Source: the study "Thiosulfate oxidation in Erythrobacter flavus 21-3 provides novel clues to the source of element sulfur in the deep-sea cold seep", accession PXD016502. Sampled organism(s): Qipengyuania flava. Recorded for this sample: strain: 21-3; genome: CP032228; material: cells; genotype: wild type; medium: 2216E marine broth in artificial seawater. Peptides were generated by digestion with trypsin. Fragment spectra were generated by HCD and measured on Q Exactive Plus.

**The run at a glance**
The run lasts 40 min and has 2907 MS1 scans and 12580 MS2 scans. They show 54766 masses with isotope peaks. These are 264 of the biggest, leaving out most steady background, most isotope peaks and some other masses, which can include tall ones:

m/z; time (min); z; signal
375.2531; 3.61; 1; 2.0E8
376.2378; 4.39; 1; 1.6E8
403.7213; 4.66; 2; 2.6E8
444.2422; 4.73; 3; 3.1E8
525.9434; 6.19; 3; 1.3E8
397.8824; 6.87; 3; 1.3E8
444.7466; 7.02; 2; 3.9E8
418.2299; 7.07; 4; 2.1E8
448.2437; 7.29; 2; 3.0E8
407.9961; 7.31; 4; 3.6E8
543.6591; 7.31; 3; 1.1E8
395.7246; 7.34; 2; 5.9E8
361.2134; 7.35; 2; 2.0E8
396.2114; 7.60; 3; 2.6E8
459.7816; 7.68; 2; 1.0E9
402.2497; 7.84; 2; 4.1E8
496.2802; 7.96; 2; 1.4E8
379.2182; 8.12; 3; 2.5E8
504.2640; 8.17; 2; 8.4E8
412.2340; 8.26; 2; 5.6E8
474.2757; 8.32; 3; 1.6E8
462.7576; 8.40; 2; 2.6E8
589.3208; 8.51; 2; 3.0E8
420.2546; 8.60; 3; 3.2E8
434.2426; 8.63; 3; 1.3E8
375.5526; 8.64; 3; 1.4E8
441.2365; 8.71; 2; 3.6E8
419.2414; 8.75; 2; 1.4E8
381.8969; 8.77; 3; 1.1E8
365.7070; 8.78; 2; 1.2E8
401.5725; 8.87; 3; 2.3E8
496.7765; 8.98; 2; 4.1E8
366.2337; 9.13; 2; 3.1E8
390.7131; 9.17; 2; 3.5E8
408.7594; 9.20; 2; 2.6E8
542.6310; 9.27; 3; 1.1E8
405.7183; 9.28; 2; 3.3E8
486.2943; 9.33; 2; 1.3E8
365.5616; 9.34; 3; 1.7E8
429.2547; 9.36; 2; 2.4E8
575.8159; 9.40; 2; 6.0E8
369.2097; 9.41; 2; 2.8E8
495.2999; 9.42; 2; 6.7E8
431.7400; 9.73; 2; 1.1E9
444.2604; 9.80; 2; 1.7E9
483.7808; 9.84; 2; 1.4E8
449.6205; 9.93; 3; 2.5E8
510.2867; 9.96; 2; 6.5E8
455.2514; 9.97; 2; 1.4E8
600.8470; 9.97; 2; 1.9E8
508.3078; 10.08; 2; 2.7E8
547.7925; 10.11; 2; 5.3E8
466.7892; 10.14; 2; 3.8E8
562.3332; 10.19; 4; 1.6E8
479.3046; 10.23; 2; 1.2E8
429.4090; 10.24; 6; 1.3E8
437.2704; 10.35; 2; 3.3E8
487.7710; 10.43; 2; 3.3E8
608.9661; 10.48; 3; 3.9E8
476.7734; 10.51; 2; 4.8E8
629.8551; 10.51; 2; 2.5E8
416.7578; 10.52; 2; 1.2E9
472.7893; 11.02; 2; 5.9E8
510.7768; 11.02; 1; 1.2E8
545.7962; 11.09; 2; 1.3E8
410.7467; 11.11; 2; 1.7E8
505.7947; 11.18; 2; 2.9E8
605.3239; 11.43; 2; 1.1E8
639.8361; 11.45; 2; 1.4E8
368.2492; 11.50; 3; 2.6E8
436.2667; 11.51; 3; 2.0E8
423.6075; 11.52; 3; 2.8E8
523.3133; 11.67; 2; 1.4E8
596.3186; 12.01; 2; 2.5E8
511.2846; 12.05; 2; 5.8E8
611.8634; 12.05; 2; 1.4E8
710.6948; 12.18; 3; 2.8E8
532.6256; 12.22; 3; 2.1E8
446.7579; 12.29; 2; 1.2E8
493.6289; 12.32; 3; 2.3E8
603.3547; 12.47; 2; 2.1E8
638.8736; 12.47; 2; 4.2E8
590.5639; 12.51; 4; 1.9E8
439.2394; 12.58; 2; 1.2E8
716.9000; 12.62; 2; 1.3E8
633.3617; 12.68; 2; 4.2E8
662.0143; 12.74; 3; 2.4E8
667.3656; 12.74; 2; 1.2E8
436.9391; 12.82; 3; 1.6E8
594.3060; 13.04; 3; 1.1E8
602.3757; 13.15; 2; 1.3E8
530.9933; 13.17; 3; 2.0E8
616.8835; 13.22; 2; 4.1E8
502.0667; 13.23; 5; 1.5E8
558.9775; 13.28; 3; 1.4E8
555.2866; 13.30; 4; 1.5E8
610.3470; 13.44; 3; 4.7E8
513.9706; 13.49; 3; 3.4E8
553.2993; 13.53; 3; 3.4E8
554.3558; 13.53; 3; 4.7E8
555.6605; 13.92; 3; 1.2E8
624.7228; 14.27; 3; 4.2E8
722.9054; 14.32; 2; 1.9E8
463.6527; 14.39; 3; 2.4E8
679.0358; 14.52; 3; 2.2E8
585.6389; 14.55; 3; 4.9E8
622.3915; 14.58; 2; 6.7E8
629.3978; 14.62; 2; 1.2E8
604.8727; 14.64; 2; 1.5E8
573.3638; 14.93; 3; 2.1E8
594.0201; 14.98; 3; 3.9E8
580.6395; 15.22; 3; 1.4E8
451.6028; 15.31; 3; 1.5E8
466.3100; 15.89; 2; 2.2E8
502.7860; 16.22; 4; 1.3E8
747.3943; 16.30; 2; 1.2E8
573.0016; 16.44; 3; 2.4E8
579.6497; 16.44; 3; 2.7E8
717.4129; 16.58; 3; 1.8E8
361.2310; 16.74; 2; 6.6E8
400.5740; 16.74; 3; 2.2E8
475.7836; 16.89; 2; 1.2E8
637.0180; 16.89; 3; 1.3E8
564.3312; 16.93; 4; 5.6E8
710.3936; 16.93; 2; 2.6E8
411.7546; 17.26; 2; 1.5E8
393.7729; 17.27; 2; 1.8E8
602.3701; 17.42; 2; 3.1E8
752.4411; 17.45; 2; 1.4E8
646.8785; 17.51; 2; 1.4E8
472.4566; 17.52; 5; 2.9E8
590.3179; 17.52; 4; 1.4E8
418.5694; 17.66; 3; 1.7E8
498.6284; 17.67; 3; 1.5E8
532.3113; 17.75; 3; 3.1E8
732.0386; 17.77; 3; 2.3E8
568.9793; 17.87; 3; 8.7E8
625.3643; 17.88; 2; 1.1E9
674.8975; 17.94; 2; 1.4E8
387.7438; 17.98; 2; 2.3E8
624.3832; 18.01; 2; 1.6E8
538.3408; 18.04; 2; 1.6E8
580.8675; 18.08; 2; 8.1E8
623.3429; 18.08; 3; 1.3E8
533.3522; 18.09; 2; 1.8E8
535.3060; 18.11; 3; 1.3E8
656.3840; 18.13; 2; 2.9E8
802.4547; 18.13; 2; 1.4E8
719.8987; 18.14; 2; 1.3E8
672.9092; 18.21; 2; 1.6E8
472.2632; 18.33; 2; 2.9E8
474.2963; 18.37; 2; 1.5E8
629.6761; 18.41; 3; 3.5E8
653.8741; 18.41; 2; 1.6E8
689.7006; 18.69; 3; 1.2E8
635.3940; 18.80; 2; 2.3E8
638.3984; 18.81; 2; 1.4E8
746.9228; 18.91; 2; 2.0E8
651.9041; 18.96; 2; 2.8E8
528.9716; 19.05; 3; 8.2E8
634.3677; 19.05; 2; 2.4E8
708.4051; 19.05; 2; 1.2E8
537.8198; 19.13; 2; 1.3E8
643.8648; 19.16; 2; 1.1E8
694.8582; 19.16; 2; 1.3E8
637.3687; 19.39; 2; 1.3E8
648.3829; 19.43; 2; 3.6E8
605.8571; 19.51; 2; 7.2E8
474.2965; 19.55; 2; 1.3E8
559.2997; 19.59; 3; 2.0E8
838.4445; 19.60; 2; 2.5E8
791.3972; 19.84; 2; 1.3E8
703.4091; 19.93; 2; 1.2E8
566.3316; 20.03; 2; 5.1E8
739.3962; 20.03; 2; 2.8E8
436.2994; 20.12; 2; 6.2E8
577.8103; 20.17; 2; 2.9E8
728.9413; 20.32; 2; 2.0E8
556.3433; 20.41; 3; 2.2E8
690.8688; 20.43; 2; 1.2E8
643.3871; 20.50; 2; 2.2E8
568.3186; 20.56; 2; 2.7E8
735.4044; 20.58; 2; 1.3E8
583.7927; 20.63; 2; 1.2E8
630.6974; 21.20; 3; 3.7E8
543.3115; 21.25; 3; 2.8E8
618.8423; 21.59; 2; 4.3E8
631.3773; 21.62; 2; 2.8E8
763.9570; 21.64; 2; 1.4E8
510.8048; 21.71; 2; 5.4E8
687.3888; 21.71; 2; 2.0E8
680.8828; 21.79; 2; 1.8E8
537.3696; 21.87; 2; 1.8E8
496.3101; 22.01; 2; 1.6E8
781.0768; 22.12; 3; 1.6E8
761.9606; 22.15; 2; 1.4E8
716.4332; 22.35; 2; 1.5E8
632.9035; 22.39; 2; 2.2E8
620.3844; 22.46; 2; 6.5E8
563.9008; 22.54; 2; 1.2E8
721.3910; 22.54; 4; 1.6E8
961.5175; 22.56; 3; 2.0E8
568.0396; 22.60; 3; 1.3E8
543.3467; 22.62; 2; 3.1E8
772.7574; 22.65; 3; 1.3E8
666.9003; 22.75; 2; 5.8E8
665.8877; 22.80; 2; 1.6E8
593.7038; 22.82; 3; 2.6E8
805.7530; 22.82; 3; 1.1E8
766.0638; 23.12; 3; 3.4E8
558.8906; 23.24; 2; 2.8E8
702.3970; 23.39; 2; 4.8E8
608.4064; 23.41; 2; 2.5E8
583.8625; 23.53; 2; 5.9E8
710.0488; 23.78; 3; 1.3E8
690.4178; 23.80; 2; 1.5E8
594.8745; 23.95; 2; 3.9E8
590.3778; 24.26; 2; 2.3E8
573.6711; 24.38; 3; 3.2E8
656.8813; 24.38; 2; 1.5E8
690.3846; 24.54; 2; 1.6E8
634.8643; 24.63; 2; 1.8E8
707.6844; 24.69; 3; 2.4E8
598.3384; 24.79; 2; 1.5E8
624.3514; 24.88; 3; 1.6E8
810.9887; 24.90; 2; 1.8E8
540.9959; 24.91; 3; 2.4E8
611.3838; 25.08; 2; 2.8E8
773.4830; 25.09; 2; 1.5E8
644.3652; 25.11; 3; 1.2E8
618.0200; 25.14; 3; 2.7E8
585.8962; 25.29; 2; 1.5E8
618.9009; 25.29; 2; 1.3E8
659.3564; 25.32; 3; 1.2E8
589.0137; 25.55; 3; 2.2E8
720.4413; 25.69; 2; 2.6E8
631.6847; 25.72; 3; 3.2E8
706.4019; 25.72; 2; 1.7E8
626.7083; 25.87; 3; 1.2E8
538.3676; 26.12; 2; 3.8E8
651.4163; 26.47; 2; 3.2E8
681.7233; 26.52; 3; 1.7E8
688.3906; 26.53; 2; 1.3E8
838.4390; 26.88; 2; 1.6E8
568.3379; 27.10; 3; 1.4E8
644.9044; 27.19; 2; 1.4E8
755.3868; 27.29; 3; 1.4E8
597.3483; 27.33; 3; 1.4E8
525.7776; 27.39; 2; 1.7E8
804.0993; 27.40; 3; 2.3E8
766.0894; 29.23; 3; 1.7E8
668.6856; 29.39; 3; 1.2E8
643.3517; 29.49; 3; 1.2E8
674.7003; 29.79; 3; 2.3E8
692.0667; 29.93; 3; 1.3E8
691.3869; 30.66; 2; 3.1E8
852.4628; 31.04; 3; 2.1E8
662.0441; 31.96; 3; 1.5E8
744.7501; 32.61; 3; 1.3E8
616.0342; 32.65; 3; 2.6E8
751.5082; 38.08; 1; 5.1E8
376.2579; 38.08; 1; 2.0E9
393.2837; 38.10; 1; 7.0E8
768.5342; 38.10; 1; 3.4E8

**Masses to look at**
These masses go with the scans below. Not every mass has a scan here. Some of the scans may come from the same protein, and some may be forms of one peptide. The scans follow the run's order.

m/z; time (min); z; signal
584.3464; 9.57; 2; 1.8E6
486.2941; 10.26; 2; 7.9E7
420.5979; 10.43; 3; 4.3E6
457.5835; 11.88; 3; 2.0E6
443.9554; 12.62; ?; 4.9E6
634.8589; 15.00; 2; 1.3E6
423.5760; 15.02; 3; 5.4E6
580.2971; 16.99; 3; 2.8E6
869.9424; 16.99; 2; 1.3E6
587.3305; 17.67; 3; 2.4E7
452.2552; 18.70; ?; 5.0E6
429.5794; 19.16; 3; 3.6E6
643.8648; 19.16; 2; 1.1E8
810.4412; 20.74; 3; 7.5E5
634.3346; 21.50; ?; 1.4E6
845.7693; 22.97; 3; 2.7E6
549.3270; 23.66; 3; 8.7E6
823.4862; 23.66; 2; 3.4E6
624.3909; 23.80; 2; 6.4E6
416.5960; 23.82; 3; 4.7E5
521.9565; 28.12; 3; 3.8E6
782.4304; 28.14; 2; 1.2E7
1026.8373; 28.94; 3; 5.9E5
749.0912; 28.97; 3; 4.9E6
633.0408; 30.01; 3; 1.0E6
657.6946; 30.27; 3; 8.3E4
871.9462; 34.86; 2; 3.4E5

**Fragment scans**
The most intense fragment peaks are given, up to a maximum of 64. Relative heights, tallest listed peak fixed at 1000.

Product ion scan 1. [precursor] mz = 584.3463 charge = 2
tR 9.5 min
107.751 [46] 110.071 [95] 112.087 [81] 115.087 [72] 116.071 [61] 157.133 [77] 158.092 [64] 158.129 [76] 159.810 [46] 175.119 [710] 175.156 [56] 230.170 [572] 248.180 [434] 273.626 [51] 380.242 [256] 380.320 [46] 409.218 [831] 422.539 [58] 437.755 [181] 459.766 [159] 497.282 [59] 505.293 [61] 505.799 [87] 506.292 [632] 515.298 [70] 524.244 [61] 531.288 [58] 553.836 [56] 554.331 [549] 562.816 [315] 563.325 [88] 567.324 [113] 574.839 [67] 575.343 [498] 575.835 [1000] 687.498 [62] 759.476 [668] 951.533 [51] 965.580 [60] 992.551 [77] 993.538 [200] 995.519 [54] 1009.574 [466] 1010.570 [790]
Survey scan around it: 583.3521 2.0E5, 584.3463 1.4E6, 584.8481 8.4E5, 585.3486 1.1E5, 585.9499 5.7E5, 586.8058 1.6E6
Fragment matches: nothing assigned
Top candidate: none found

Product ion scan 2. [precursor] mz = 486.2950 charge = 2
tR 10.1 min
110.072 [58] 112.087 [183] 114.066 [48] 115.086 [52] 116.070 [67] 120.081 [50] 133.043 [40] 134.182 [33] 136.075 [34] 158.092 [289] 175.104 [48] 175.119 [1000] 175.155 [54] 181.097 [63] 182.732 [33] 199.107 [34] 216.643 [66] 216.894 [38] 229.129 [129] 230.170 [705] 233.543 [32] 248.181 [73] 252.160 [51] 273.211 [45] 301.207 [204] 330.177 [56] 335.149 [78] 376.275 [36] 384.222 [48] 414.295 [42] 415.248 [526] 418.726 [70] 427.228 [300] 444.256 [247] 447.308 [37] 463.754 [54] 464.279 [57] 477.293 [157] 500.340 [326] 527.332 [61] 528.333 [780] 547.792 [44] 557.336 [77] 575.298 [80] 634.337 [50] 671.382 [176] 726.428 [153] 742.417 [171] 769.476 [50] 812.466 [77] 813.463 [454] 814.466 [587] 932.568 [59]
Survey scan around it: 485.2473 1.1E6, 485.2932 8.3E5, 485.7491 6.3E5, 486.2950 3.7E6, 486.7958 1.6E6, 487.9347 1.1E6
Fragment matches:
ion	m/z
y1	175.119
b3	528.333
tag ion	230.170
b2	415.248
a3	500.340
y4-NH3	427.228
y1-NH3	158.092
y4	444.256
b1	301.207
Imm-R-NH3	112.087
y6	671.382
prec-H2O²⁺	477.293
b5	726.428
y2-NH3	229.129
y5	557.336
int. PT-H2O	181.097
y3-NH3	330.177
a1	273.211
int. PT	199.107
Top candidate: (tmt)-ANIPTAR
Certainty: medium
Source protein: Phosphoribosylamine--glycine ligase (purD, A0A3T1CF34, Qipengyuania flava), if the peptide is right

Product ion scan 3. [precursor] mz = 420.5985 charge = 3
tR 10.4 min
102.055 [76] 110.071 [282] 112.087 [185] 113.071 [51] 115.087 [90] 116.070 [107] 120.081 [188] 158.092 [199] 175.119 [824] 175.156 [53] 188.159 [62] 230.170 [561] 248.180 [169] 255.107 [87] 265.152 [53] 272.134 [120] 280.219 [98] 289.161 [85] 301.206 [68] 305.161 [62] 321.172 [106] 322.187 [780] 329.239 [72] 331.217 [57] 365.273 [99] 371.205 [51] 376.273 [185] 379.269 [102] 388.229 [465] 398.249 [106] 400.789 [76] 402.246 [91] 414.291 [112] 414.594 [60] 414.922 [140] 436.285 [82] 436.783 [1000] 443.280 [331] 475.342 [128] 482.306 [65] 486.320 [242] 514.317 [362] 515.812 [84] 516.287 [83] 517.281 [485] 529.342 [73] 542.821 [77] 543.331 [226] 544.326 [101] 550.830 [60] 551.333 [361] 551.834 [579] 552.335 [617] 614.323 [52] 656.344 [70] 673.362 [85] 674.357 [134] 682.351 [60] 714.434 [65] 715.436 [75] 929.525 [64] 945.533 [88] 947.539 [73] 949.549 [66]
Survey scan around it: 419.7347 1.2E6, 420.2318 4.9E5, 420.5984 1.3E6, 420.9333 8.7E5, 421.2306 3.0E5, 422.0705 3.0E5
Fragment matches:
ion	m/z
b4²⁺	436.783
y1	175.119
tag ion	230.170
y3	388.229
b5²⁺	486.320
y1-NH3	158.092
Imm-R-NH3	112.087
prec-NH3³⁺	414.922
y2-NH3	272.134
b3²⁺	379.269
y6	673.362
y2	289.161
prec-H2O³⁺	414.594
y3-NH3	371.205
Top candidate: (tmt)-K(tmt)GLDVNR
Certainty: high
Source protein: Cysteine desulfurase (iscS, A0A3T1CH48, Qipengyuania flava)
Probable co-eluting peptide: (tmt)-VNAAGTNLNR (3+), giving y3 402.246, b2 443.280, b3 514.317, y4 516.287, y6 674.357

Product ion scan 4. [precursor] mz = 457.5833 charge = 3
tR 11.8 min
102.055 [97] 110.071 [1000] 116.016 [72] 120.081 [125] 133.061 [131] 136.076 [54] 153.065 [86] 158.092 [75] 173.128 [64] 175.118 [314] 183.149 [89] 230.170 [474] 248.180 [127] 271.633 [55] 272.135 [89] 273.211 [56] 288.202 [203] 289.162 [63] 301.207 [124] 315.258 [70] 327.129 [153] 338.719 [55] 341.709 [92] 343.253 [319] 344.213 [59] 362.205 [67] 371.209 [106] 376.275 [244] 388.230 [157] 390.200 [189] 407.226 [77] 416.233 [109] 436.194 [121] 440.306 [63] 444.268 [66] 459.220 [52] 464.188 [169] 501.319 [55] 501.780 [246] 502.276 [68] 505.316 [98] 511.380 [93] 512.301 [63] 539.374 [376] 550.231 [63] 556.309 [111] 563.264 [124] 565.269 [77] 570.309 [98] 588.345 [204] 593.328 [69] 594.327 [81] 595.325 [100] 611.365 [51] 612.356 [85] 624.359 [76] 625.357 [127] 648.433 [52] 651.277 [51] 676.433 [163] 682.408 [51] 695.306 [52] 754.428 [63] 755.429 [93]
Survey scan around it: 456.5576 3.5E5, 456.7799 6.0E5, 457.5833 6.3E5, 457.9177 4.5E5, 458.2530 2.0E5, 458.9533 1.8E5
Fragment matches:
ion	m/z
Imm-H	110.071
tag ion	230.170
b3	539.374
b1	343.253
b7²⁺	501.780
int. HPND	464.188
b4	676.433
int. PND	327.129
y1	133.061
b8²⁺	570.309
a3	511.380
a1	315.258
b6²⁺	444.268
b2	440.306
b4²⁺	338.719
a4	648.433
y6	695.306
Top candidate: (tmt)-IPVHPNDHVN
Certainty: high
Source protein: Fumarate hydratase class II (fumC, A0A5P6N9T0, Qipengyuania flava)

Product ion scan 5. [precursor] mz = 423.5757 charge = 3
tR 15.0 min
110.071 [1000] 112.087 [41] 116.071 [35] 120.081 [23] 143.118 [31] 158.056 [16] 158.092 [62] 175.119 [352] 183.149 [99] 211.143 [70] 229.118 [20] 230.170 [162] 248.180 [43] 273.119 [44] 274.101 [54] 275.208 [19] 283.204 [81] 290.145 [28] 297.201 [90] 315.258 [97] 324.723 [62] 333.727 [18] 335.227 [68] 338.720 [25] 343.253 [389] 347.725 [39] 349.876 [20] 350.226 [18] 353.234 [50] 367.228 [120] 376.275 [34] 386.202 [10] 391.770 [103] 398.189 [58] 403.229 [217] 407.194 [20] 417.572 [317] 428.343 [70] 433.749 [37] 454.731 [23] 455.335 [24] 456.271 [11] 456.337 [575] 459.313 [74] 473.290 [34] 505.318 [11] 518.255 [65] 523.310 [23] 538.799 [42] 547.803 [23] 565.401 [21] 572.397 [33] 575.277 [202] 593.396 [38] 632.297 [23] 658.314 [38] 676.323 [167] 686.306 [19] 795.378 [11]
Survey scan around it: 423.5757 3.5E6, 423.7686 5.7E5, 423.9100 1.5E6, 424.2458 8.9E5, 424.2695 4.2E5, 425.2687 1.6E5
Fragment matches:
ion	m/z
Imm-H	110.071
b2	456.337
b1	343.253
y1	175.119
prec-H2O³⁺	417.572
y3	403.229
y5	575.277
y6	676.323
tag ion	230.170
b5-H2O²⁺	367.228
a1	315.258
b3²⁺	297.201
a2	428.343
y4	518.255
y1-NH3	158.092
y7-H2O²⁺	398.189
int. TGD	274.101
y2-NH3	273.119
b8-H2O²⁺	538.799
Imm-R-NH3	112.087
b4²⁺	347.725
b3	593.396
y6-H2O	658.314
b6²⁺	433.749
y2	290.145
b4-H2O²⁺	338.720
y8-H2O²⁺	454.731
b8²⁺	547.803
a3	565.401
y7²⁺	407.194
int. DL	229.118
y7-H2O	795.378
y3-NH3	386.202
Top candidate: (tmt)-LLHTGDLDR
Certainty: high
Source protein: Response regulator (D0Y83_07390, A0A3T1CH31, Qipengyuania flava)

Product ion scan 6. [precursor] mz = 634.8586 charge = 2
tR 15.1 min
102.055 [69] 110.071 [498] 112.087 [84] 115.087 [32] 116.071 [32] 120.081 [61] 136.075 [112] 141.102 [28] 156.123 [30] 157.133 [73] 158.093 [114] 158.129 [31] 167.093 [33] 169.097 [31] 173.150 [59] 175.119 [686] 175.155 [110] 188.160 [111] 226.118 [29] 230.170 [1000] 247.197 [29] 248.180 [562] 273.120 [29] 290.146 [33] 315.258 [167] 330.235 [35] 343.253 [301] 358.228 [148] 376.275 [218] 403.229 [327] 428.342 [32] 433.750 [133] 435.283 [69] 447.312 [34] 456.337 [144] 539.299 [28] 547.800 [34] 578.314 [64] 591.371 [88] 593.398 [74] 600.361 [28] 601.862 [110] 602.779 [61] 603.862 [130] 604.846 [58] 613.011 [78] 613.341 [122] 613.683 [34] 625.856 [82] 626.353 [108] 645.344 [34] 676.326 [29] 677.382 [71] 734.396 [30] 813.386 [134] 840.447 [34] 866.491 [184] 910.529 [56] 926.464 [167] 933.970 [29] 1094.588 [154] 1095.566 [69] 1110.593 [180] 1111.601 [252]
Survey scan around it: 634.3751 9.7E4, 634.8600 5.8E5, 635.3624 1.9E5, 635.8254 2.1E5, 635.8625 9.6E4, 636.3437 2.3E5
Same neutral mass as scan 5, at another charge and at about the same time. Shared peaks include that scan's b2, b3, b6²⁺, b8²⁺, y1, y2, y3 and y6.
Fragment matches:
ion	m/z
tag ion	230.170
y1	175.119
Imm-H	110.071
y3	403.229
b1	343.253
b6	866.491
a1	315.258
y8	926.464
b8	1094.588
b2	456.337
y7	813.386
b6²⁺	433.750
y1-NH3	158.093
prec-NH3²⁺	626.353
Imm-R-NH3	112.087
prec-H2O²⁺	625.856
b3	593.398
b8²⁺	547.800
y2	290.146
a2	428.342
y2-NH3	273.120
y6	676.326
Top candidate: (tmt)-LLHTGDLDR
Certainty: high
Source protein: Response regulator (D0Y83_07390, A0A3T1CH31, Qipengyuania flava)

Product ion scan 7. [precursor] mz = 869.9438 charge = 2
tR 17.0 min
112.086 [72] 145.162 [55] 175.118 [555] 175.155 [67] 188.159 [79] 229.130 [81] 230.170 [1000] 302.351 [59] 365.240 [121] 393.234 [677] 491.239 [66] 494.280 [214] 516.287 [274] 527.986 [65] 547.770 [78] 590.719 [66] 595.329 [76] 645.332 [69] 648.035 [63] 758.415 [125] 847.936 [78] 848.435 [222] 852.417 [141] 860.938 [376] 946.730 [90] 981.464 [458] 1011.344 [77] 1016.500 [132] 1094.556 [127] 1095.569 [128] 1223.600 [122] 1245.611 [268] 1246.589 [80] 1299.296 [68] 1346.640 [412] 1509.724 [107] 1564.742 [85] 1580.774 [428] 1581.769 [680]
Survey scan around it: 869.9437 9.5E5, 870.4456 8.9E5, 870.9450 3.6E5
Fragment matches:
ion	m/z
tag ion	230.170
b1	393.234
y1	175.118
b6	981.464
y12	1346.640
prec-H2O²⁺	860.938
y5	516.287
y11	1245.611
b2	494.280
y9	1016.500
b7	1094.556
y7	758.415
b8	1223.600
a1	365.240
y2-NH3	229.130
b3	595.329
Imm-R-NH3	112.086
y6	645.332
Top candidate: (tmt)-YTTQEEIEQAAAR
Certainty: high
Source protein: Cysteine desulfurase (iscS, A0A3T1CH48, Qipengyuania flava)

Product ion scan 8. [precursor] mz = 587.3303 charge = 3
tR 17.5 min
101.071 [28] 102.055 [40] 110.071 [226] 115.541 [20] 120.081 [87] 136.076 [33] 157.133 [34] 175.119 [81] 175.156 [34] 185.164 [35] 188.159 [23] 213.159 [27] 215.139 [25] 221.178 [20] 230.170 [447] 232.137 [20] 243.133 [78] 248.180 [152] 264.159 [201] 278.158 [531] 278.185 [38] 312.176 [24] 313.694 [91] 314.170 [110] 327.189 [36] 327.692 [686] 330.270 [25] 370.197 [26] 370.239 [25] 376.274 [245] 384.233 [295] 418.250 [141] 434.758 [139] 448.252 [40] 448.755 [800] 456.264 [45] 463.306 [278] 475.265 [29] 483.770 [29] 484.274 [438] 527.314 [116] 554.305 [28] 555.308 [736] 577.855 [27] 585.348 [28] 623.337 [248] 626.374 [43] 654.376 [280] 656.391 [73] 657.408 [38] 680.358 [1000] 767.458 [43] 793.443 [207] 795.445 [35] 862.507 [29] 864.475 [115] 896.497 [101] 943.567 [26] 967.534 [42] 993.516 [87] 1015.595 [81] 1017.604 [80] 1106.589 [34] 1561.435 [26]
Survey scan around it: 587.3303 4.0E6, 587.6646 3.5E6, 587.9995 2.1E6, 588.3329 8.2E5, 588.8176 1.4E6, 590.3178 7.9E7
Fragment matches:
ion	m/z
y4	680.358
b6²⁺	448.755
b3	555.308
b4²⁺	327.692
b3²⁺	278.158
tag ion	230.170
b7²⁺	484.274
b5²⁺	384.233
b4	654.376
y2	463.306
y3	623.337
y1	376.274
Imm-H	110.071
y5	793.443
b2	418.250
a3	527.314
y6	864.475
int. LEA	314.170
b6	896.497
y7	993.516
int. LE	243.133
b5	767.458
b7	967.534
Imm-E	102.055
y10³⁺	448.252
int. VL-CO	185.164
b7-H2O²⁺	475.265
int. VL	213.159
int. LE-CO	215.139
y3²⁺	312.176
Top candidate: (tmt)-TSHVLEAIGC(cam)SK(tmt)
Certainty: high
Source protein: Cysteine desulfurase (iscS, A0A3T1CH48, Qipengyuania flava)

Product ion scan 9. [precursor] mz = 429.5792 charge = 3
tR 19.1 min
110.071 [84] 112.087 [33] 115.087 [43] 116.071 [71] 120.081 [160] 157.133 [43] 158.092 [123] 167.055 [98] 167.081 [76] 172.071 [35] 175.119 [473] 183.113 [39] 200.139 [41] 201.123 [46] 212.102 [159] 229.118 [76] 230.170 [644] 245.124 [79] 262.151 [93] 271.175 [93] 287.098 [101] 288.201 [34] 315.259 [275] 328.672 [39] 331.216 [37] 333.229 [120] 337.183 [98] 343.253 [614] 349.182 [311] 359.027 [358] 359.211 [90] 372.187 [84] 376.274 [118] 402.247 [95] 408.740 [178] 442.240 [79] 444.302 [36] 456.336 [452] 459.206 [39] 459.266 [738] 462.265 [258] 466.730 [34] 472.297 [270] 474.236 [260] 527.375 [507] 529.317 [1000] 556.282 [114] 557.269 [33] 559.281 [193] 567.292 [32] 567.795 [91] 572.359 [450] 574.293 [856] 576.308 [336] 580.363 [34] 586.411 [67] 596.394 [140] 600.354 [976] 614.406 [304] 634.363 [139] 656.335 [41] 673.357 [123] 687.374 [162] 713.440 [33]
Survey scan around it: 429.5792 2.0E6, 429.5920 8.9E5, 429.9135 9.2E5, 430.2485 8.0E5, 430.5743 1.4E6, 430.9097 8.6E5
Fragment matches:
ion	m/z
b3	529.317
b4	600.354
y5	574.293
y4	459.266
tag ion	230.170
b1	343.253
y1	175.119
a4	572.359
a1	315.259
b2	472.297
y6	687.374
y1-NH3	158.092
y5-H2O	556.282
int. DGN	287.098
y3	402.247
y2-NH3	271.175
y4-NH3	442.240
int. LD	229.118
int. LD-CO	201.123
a2	444.302
int. GN	172.071
y2	288.201
b5	713.440
Imm-R-NH3	112.087
y5-NH3	557.269
Top candidate: (tmt)-IEGALDGNIR
Certainty: high
Source protein: Fumarate hydratase class II (fumC, A0A5P6N9T0, Qipengyuania flava)

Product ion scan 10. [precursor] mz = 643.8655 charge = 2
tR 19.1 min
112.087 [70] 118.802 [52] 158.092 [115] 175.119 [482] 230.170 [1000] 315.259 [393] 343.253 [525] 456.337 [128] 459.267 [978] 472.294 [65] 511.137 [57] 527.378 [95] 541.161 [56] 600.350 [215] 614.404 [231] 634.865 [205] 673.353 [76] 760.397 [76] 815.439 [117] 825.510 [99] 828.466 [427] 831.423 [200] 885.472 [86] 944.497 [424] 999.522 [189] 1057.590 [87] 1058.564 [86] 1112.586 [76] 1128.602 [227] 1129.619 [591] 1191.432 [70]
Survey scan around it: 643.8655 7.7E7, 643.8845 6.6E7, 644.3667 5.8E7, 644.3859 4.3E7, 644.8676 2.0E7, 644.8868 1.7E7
Same neutral mass as scan 9, at another charge and at about the same time. Shared peaks include scan 9's b1, b2, b4, y1 and y4.
Fragment matches:
ion	m/z
tag ion	230.170
y4	459.267
b1	343.253
y1	175.119
b6	828.466
y9	944.497
a1	315.259
b4	600.350
prec-H2O²⁺	634.865
b8	999.522
y8	815.439
y1-NH3	158.092
b7	885.472
Imm-R-NH3	112.087
b2	472.294
Top candidate: (tmt)-IEGALDGNIR
Certainty: high
Source protein: Fumarate hydratase class II (fumC, A0A5P6N9T0, Qipengyuania flava)

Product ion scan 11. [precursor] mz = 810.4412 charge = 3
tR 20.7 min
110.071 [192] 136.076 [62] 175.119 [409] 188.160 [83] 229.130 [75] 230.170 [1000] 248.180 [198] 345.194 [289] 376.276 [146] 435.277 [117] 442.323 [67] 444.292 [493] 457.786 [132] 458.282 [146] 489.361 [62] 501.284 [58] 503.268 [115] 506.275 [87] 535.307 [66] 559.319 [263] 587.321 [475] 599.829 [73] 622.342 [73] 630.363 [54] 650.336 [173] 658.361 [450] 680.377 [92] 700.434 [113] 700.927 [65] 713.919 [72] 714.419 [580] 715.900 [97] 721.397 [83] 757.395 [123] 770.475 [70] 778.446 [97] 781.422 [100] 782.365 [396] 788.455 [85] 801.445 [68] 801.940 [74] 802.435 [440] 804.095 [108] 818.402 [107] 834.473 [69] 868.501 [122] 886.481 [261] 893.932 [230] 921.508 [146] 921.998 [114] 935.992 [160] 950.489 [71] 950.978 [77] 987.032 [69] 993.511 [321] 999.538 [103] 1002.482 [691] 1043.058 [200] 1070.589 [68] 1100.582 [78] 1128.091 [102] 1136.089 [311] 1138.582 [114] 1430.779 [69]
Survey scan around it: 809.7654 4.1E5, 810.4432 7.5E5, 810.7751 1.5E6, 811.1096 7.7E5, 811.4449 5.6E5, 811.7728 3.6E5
Fragment matches:
ion	m/z
tag ion	230.170
y10	1002.482
b9²⁺	714.419
y4	444.292
b3	587.321
b4	658.361
y1	175.119
b15²⁺	993.511
b1	345.194
y5	559.319
y15²⁺	886.481
b16²⁺	1043.058
b14²⁺	935.992
b2	458.282
b6	868.501
y16²⁺	921.998
y8	818.402
b7	999.538
b18²⁺	1128.091
y13²⁺	781.422
y12²⁺	715.900
y11²⁺	680.377
y2-NH3	229.130
int. PIMAK(tmt)	770.475
y12	1430.779
b8	1070.589
a4	630.363
Top candidate: (tmt)-DLEAPIMAK(tmt)PSGSDDVVAR
Certainty: high
Source protein: Response regulator (D0Y83_07390, A0A3T1CH31, Qipengyuania flava)

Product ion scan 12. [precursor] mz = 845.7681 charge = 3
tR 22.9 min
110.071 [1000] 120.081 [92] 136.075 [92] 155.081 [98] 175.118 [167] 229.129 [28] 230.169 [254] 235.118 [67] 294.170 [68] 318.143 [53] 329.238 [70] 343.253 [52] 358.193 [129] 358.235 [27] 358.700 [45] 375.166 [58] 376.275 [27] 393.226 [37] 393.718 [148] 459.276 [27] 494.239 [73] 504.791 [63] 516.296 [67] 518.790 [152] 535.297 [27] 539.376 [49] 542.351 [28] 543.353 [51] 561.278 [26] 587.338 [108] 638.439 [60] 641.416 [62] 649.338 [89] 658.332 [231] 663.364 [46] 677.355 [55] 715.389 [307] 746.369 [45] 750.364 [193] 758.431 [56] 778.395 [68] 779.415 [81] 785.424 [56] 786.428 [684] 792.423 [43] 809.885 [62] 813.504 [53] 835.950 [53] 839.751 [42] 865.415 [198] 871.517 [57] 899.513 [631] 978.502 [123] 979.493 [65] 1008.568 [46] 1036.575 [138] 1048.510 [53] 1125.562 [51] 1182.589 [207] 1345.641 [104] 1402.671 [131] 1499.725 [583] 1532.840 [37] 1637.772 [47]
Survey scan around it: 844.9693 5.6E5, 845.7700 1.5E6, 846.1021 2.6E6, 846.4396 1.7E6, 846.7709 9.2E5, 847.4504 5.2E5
Fragment matches:
ion	m/z
Imm-H	110.071
b6	786.428
b7	899.513
y14	1499.725
b5	715.389
tag ion	230.169
y11	1182.589
y8	865.415
y14²⁺	750.364
y1	175.118
b8²⁺	518.790
b8	1036.575
y13	1402.671
y9	978.502
b4	587.338
y12	1345.641
int. PG	155.081
Imm-F	120.081
Imm-Y	136.075
y6	649.338
b13²⁺	779.415
y7	778.395
b3	516.296
int. HP	235.118
y15-H2O²⁺	809.885
int. PGYG	375.166
a7	871.517
a6	758.431
b11²⁺	677.355
b14²⁺	835.950
int. PGY	318.143
y10	1125.562
prec-H2O³⁺	839.751
y3	393.226
y2-NH3	229.129
b2	459.276
b1	358.235
y5	535.297
Top candidate: (tmt)-QTGAQAIHPGYGFLSENAAFAR
Certainty: high
Source protein: Acetyl/propionyl/methylcrotonyl-CoA carboxylase subunit alpha (D0Y83_06065, A0A5P6NA54, Qipengyuania flava)

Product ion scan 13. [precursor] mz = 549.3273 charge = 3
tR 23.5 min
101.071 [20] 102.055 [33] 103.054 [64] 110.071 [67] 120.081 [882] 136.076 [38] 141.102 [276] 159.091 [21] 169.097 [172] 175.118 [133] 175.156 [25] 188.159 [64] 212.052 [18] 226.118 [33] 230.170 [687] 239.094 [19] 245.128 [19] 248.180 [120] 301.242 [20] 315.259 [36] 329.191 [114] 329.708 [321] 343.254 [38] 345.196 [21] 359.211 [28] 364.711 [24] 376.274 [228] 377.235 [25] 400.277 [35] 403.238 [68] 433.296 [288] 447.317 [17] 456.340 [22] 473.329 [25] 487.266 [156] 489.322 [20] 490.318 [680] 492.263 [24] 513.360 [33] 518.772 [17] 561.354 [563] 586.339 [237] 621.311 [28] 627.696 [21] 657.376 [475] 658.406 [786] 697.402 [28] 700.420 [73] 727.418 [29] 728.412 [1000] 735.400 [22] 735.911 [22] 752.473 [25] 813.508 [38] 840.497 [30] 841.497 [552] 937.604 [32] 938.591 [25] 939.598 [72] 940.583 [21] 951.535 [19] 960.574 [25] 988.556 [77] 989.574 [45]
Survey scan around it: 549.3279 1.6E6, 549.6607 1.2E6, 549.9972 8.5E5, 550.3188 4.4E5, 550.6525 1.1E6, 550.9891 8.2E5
Fragment matches:
ion	m/z
b5	728.412
Imm-F	120.081
y5	658.406
tag ion	230.170
y3	490.318
y4	561.354
b6	841.497
b4	657.376
y5²⁺	329.708
y2	433.296
int. PA-CO	141.102
b3	586.339
y1	376.274
int. PA	169.097
b2	487.266
b7	988.556
a5	700.420
y6²⁺	403.238
int. PAG	226.118
Imm-E	102.055
b1	359.211
a7	960.574
Imm-Q	101.071
int. FP	245.128
Top candidate: (tmt)-EQVAALFPAGGK(tmt)
Certainty: high
Source protein: Cysteine desulfurase (iscS, A0A3T1CH48, Qipengyuania flava)

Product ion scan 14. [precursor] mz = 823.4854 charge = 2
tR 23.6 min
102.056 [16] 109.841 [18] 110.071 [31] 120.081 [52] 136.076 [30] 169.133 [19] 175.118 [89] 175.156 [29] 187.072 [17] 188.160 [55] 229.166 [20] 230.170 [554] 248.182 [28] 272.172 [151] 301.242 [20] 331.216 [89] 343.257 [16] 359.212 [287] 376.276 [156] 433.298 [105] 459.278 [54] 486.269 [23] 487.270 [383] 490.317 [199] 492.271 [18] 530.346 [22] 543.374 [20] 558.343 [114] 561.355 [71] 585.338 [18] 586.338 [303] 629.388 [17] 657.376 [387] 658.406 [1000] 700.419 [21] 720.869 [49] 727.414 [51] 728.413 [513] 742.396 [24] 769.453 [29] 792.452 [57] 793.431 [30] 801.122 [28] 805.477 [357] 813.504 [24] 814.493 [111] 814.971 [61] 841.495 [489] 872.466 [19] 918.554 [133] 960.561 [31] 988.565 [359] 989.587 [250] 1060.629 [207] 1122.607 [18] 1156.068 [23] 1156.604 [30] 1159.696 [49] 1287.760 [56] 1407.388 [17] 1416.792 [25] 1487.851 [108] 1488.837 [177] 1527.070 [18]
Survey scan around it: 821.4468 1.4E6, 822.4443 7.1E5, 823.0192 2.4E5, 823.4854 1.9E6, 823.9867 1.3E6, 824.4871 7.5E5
Same neutral mass as scan 13, in a different charge state and at about the same time. Recurring here: that scan's b5, b6, b7, y1, y2, y3, y4 and y5.
Fragment matches:
ion	m/z
y5	658.406
tag ion	230.170
b5	728.413
b6	841.495
b4	657.376
b2	487.270
b7	988.565
y6	805.477
b3	586.338
b1	359.212
y8	989.587
y9	1060.629
y3	490.317
y1	376.276
y7	918.554
a3	558.343
y2	433.298
a1	331.216
y4	561.355
prec-NH3²⁺	814.971
y11	1287.760
a2	459.278
Imm-F	120.081
y10	1159.696
a6	813.504
a5	700.419
Imm-E	102.056
Top candidate: (tmt)-EQVAALFPAGGK(tmt)
Certainty: high
Source protein: Cysteine desulfurase (iscS, A0A3T1CH48, Qipengyuania flava)

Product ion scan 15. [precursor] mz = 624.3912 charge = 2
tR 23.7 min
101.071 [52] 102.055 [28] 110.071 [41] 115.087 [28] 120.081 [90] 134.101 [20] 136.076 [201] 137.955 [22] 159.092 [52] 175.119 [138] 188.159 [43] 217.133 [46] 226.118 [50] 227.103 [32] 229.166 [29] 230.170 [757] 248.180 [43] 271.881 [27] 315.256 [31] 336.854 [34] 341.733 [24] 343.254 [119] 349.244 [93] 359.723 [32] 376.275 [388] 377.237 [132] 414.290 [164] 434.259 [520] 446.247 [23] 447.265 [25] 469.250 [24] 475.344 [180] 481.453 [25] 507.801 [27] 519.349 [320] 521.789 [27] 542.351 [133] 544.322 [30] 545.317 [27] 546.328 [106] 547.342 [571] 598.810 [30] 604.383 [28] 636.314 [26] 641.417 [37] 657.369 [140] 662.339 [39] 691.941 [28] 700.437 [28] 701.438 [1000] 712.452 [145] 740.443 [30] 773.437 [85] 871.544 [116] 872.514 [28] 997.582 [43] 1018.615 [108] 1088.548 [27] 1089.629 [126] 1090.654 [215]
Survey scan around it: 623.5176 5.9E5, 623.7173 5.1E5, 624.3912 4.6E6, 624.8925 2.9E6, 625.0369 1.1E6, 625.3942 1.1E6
Fragment matches:
ion	m/z
y4	701.438
tag ion	230.170
b3	547.342
b2	434.259
y1	376.275
a3	519.349
y2	475.344
b1	377.237
y6	871.544
a1	349.244
Imm-F	120.081
b5	773.437
int. PE	227.103
y3	604.383
b6	872.514
Imm-E	102.055
Top candidate: (tmt)-FGIPEVK(tmt)
Certainty: high
Source protein: Enoyl CoA dehydratase/isomerase (D0Y83_14060, A0A3T1CKI0, Qipengyuania flava)
Probable co-eluting peptide: (tmt)-IAQVAYPQAALIQTR (3+), giving y1 175.119, b2 414.290, b3 542.351, b4 641.417, b5 712.452, y9 997.582

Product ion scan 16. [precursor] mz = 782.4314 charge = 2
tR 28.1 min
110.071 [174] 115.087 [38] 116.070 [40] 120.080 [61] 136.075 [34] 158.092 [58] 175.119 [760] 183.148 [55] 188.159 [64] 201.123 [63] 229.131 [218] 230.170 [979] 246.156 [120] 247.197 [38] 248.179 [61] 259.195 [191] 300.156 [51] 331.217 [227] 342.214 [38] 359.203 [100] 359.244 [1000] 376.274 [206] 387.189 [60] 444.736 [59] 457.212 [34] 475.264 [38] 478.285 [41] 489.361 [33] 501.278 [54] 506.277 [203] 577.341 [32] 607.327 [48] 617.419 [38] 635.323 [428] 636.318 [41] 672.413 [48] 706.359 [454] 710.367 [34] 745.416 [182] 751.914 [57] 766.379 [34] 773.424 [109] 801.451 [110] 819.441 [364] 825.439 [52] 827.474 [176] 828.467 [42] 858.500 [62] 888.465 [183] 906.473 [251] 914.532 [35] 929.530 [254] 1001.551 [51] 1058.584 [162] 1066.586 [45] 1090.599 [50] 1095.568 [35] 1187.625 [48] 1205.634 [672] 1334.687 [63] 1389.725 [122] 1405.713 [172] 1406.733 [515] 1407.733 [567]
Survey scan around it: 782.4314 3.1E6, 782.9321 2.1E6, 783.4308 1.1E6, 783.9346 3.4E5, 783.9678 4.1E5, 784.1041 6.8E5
Fragment matches:
ion	m/z
y3	359.244
tag ion	230.170
y1	175.119
b9	1205.634
b4	706.359
b3	635.323
b5	819.441
y9	929.530
b6	906.473
a1	331.217
y2-NH3	229.131
b2	506.277
b6-H2O	888.465
y7	745.416
y10	1058.584
b11	1389.725
y2	246.156
prec-H2O²⁺	773.424
int. IS	201.123
y8	858.500
Imm-F	120.080
int. SIAD	387.189
y1-NH3	158.092
int. IAD	300.156
b7-H2O	1001.551
b8	1090.599
a3	607.327
b9-H2O	1187.625
a2	478.285
y3-NH3	342.214
Top candidate: (tmt)-EFEAISIADIAR
Certainty: high
Source protein: TetR/AcrR family transcriptional regulator (D0Y83_04925, A0A5P6N9S0, Qipengyuania flava)

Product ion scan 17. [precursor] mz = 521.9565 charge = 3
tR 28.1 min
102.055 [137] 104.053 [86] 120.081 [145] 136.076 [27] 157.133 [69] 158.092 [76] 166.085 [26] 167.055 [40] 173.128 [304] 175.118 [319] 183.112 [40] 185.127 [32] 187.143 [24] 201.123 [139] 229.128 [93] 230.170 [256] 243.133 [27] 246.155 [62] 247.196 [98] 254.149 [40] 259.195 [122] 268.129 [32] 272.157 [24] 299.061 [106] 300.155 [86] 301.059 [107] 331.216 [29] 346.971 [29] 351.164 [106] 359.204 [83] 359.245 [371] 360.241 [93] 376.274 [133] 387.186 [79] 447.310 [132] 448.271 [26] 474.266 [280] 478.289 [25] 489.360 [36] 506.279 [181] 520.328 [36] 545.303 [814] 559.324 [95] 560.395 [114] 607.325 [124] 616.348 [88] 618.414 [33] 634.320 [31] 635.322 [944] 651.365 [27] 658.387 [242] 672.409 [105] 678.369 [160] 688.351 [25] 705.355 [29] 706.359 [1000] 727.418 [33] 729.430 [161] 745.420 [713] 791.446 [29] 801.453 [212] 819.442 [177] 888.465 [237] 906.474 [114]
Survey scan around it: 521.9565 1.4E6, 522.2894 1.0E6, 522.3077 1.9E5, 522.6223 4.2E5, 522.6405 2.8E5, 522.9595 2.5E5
The same neutral mass as scan 16, at another charge and at about the same time. Recurring here: that scan's b2, b3, b4, b5, b6, y1, y2 and y7.
Fragment matches:
ion	m/z
b4	706.359
b3	635.322
y5	545.303
y7	745.420
y1	175.118
int. IS-CO	173.128
y4	474.266
tag ion	230.170
y6	658.387
b6-H2O	888.465
b2	506.279
b5	819.442
a4	678.369
Imm-F	120.081
int. IS	201.123
Imm-E	102.055
a3	607.325
b6	906.474
y2-NH3	229.128
int. IAD	300.155
int. SIAD	387.186
y1-NH3	158.092
int. AI-CO	157.133
y2	246.155
int. AIS-H2O	254.149
int. IS-H2O	183.112
int. AI	185.127
a1	331.216
a5	791.446
b4-H2O	688.351
a2	478.289
int. AIS	272.157
Top candidate: (tmt)-EFEAISIADIAR
Certainty: high
Source protein: TetR/AcrR family transcriptional regulator (D0Y83_04925, A0A5P6N9S0, Qipengyuania flava)

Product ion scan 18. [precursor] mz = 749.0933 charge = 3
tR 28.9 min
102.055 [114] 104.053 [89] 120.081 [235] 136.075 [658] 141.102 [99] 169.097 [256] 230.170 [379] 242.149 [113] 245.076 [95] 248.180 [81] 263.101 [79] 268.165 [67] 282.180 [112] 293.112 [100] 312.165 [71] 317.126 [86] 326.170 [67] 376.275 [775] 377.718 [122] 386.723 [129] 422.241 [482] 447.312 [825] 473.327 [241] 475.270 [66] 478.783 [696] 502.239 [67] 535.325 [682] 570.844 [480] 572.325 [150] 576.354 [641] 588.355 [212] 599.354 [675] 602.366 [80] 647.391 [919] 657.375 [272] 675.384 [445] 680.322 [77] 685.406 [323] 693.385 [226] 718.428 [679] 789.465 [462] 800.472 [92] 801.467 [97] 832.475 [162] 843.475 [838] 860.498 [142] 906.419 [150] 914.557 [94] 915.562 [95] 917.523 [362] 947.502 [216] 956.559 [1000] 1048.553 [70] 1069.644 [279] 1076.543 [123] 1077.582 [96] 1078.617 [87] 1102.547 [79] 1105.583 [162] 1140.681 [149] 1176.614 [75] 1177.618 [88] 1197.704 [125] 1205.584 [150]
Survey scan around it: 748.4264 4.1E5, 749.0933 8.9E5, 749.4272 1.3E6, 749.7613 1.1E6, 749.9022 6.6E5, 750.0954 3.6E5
Fragment matches:
ion	m/z
b8	956.559
y4	647.391
b7	843.475
y2	447.312
y1	376.275
y5	718.428
y3	576.354
y7-NH3²⁺	422.241
y6	789.465
b5	675.384
tag ion	230.170
y8	917.523
b9	1069.644
b5-H2O	657.375
int. PA	169.097
y13-NH3²⁺	693.385
b4	588.355
y10	1105.583
b10	1140.681
y7	860.498
y6-NH3²⁺	386.723
b11	1197.704
Imm-E	102.055
int. IAG	242.149
int. PAL	282.180
int. PA-CO	141.102
Imm-M	104.053
y11+i	1177.618
int. AGMG	317.126
y11	1176.614
b3	475.270
Top candidate: (tmt)-SGTLSPALIAGMGAAAAEAK(tmt)
Certainty: high
Source protein: Cysteine desulfurase (iscS, A0A3T1CH48, Qipengyuania flava)

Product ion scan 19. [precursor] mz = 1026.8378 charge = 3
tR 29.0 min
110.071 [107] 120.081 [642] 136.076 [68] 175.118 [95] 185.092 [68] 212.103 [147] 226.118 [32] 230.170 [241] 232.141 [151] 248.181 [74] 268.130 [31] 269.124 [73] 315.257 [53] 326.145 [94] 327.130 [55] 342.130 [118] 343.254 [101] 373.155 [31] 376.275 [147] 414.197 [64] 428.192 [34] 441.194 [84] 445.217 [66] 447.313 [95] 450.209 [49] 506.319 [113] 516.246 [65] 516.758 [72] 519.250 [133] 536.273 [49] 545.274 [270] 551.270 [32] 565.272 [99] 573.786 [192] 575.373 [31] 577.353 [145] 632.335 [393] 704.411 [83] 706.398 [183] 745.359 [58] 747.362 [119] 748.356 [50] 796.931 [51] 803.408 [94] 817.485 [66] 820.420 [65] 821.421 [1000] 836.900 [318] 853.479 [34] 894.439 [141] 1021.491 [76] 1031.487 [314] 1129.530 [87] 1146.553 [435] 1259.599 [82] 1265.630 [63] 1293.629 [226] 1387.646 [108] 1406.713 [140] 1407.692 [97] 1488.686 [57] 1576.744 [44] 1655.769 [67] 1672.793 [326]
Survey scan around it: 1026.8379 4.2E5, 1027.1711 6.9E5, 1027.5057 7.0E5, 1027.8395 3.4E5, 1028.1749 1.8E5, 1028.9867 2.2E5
Fragment matches:
ion	m/z
b5	821.421
Imm-F	120.081
b9	1146.553
y6	632.335
y16	1672.793
y16²⁺	836.900
y9	1031.487
tag ion	230.170
b10	1293.629
b4	706.398
y2	232.141
int. PN	212.103
b3	577.353
y8	894.439
b11	1406.713
y5	519.250
y7	747.362
int. EDP	342.130
b2	506.319
y13	1387.646
Imm-H	110.071
b1	343.254
y1	175.118
int. PNGG	326.145
b5-H2O	803.408
y22²⁺	1129.530
y11	1259.599
int. PNG	269.124
int. PS	185.092
Imm-Y	136.076
y16-NH3	1655.769
y9²⁺	516.246
int. PSTGA	414.197
a10	1265.630
y14	1488.686
int. DPN	327.130
a1	315.257
Top candidate: (tmt)-LYAEDPNGGFLPSTGALDHFDLGTEGR
Certainty: high
Source protein: Acetyl/propionyl/methylcrotonyl-CoA carboxylase subunit alpha (D0Y83_06065, A0A5P6NA54, Qipengyuania flava)

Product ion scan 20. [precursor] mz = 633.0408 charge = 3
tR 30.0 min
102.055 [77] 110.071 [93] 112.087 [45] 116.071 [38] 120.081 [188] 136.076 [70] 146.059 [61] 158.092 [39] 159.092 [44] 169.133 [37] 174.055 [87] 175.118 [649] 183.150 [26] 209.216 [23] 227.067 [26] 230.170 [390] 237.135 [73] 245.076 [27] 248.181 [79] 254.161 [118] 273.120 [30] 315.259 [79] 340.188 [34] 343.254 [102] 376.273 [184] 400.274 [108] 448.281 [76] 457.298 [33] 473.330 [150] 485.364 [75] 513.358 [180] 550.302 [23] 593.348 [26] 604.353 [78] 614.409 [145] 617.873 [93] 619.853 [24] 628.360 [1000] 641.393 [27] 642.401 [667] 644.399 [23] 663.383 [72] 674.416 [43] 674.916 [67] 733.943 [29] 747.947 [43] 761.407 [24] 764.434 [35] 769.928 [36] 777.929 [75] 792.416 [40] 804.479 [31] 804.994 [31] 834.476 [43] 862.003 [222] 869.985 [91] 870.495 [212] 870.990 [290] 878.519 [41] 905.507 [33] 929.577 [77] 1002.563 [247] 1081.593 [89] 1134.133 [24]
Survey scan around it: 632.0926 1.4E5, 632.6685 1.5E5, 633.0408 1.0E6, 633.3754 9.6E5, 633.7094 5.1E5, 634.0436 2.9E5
Fragment matches:
ion	m/z
y10²⁺	628.360
b4	642.401
y1	175.118
tag ion	230.170
y8	1002.563
b13²⁺	862.003
Imm-F	120.081
b3	513.358
a4	614.409
int. PR	254.161
b2	400.274
b1	343.254
b9²⁺	617.873
a1	315.259
Imm-E	102.055
b6²⁺	448.281
a3	485.364
y13²⁺	777.929
y5	663.383
b10²⁺+i	674.916
Imm-R-NH3	112.087
b10²⁺	674.416
b11²⁺	747.947
b6-NH3	878.519
y6	792.416
y1-NH3	158.092
int. IEP	340.188
y7	905.507
b12²⁺	804.479
y2-NH3	273.120
y10-NH3²⁺	619.853
y4	550.302
Top candidate: (tmt)-LGIEPRPLELFLDR
Certainty: high
Source protein: Complex I NDUFA9 subunit family protein (D0Y83_00950, A0A5P6N7L2, Qipengyuania flava)

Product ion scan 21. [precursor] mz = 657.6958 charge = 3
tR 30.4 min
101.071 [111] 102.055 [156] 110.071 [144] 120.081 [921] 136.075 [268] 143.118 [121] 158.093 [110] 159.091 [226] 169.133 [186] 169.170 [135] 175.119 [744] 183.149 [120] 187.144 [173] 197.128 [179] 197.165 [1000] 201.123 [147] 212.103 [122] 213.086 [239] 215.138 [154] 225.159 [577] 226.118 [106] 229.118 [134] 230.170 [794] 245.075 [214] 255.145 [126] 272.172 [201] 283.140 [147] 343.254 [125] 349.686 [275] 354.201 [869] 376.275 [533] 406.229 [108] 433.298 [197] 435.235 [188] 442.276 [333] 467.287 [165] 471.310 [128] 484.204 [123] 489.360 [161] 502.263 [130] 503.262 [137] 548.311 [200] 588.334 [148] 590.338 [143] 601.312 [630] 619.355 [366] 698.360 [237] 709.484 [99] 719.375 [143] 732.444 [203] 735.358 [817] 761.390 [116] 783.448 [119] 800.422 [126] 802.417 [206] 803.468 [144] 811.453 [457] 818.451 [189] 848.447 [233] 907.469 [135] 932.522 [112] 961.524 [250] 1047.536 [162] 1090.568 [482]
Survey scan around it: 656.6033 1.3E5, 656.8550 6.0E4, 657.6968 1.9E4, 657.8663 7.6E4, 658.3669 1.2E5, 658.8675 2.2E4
Fragment matches:
ion	m/z
tag ion	230.170
y1	175.119
b4	601.312
b6	811.453
y5	619.355
Imm-Y	136.075
b5	698.360
y6	732.444
y2	272.172
y4	548.311
y3	435.235
y9	1047.536
Imm-E	102.055
y7	803.468
y2-NH3	255.145
y8	932.522
Imm-Q	101.071
y1-NH3	158.093
Top candidate: (tmt)-QGADPLLDEAIALYPR
Certainty: high
Source protein: Flagellum-specific ATP synthase (fliI, A0A3T1CL85, Qipengyuania flava)

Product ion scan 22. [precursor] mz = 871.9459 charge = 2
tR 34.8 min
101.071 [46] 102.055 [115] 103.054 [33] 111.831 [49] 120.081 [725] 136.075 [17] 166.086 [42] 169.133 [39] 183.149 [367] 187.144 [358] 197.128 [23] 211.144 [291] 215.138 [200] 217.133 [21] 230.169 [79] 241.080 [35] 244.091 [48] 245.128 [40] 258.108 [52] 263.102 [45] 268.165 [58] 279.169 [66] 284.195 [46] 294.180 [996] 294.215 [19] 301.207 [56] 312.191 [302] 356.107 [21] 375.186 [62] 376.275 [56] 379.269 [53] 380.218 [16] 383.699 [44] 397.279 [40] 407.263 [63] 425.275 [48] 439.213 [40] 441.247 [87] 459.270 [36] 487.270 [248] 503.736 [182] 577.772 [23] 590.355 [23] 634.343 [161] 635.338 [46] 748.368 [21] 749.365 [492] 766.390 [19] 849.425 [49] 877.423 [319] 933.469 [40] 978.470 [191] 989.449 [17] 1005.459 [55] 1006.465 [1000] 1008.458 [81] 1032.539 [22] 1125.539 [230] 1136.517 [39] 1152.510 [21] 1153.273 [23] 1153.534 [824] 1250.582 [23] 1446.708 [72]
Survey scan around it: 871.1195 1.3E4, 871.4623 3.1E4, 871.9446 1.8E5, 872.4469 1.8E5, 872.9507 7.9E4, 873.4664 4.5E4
Fragment matches:
ion	m/z
b7	1006.465
int. PLT-H2O	294.180
b8	1153.534
Imm-F	120.081
b5	749.365
int. PL-CO	183.149
int. LT-CO	187.144
b6	877.423
int. PLT	312.191
int. PL	211.144
b3	487.270
a8	1125.539
int. LT	215.138
a7	978.470
b4	634.343
Imm-E	102.055
tag ion	230.169
b11-H2O	1446.708
y2	279.169
b1	301.207
int. QE	258.108
a6	849.425
int. PLTI	425.275
int. DQ	244.091
Imm-Q	101.071
int. FD	263.102
y1	166.086
int. FP	245.128
b8-NH3	1136.517
y5	590.355
int. LT-H2O	197.128
b9	1250.582
int. FP-CO	217.133
y3	380.218
Top candidate: (tmt)-AGEFDQEFPLTIF
Certainty: high
Source protein: Fumarate hydratase class II (fumC, A0A5P6N9T0, Qipengyuania flava)

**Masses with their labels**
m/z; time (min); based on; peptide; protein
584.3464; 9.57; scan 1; not assigned; -
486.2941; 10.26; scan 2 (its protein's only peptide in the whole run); (tmt)-ANIPTAR (uncertain); purD, if the peptide is right (rests on one peptide)
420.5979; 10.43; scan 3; (tmt)-K(tmt)GLDVNR; iscS
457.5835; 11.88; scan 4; (tmt)-IPVHPNDHVN; fumC
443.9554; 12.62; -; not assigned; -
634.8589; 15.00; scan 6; (tmt)-LLHTGDLDR; Response regulator (A0A3T1CH31)
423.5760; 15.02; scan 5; (tmt)-LLHTGDLDR; Response regulator (A0A3T1CH31)
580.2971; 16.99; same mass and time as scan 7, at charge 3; (tmt)-YTTQEEIEQAAAR; iscS
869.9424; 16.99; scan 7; (tmt)-YTTQEEIEQAAAR; iscS
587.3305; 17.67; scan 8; (tmt)-TSHVLEAIGC(cam)SK(tmt); iscS
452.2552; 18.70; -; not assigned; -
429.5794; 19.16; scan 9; (tmt)-IEGALDGNIR; fumC
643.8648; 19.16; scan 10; (tmt)-IEGALDGNIR; fumC
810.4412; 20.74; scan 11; (tmt)-DLEAPIMAK(tmt)PSGSDDVVAR; Response regulator (A0A3T1CH31)
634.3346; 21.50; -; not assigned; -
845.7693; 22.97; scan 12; (tmt)-QTGAQAIHPGYGFLSENAAFAR; Acetyl/propionyl/methylcrotonyl-CoA carboxylase subunit alpha (A0A5P6NA54)
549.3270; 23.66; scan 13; (tmt)-EQVAALFPAGGK(tmt); iscS
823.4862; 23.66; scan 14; (tmt)-EQVAALFPAGGK(tmt); iscS
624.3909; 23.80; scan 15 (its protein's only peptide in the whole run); (tmt)-FGIPEVK(tmt); Enoyl CoA dehydratase/isomerase (A0A3T1CKI0) (rests on one peptide)
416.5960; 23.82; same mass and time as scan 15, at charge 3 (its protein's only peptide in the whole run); (tmt)-FGIPEVK(tmt); Enoyl CoA dehydratase/isomerase (A0A3T1CKI0) (rests on one peptide)
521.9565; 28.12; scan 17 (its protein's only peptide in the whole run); (tmt)-EFEAISIADIAR; TetR/AcrR family transcriptional regulator (A0A5P6N9S0) (rests on one peptide)
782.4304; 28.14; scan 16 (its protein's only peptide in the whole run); (tmt)-EFEAISIADIAR; TetR/AcrR family transcriptional regulator (A0A5P6N9S0) (rests on one peptide)
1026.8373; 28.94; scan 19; (tmt)-LYAEDPNGGFLPSTGALDHFDLGTEGR; Acetyl/propionyl/methylcrotonyl-CoA carboxylase subunit alpha (A0A5P6NA54)
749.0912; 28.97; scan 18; (tmt)-SGTLSPALIAGMGAAAAEAK(tmt); iscS
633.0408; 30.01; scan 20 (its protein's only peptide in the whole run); (tmt)-LGIEPRPLELFLDR; Complex I NDUFA9 subunit family protein (A0A5P6N7L2) (rests on one peptide)
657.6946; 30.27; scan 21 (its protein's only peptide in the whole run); (tmt)-QGADPLLDEAIALYPR; fliI (rests on one peptide)
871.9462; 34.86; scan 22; (tmt)-AGEFDQEFPLTIF; fumC

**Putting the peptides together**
- Scans 3, 7, 8, 13, 14 and 18: 5 peptides of Cysteine desulfurase (iscS, A0A3T1CH48, Qipengyuania flava). These scans cover residues 54-65, 220-239, 282-288, 311-322 and 336-348 of its 358 residues.
- Scans 4, 9, 10 and 22: 3 peptides of Fumarate hydratase class II (fumC, A0A5P6N9T0, Qipengyuania flava). These scans cover residues 82-94, 126-135 and 215-224 of its 461 residues.
- Scans 5, 6 and 11: 2 peptides of Response regulator (D0Y83_07390, A0A3T1CH31, Qipengyuania flava). These scans cover residues 76-84 and 91-109 of its 120 residues.
- Scans 12 and 19: 2 peptides of Acetyl/propionyl/methylcrotonyl-CoA carboxylase subunit alpha (D0Y83_06065, A0A5P6NA54, Qipengyuania flava). These scans cover residues 72-93 and 344-370 of its 623 residues.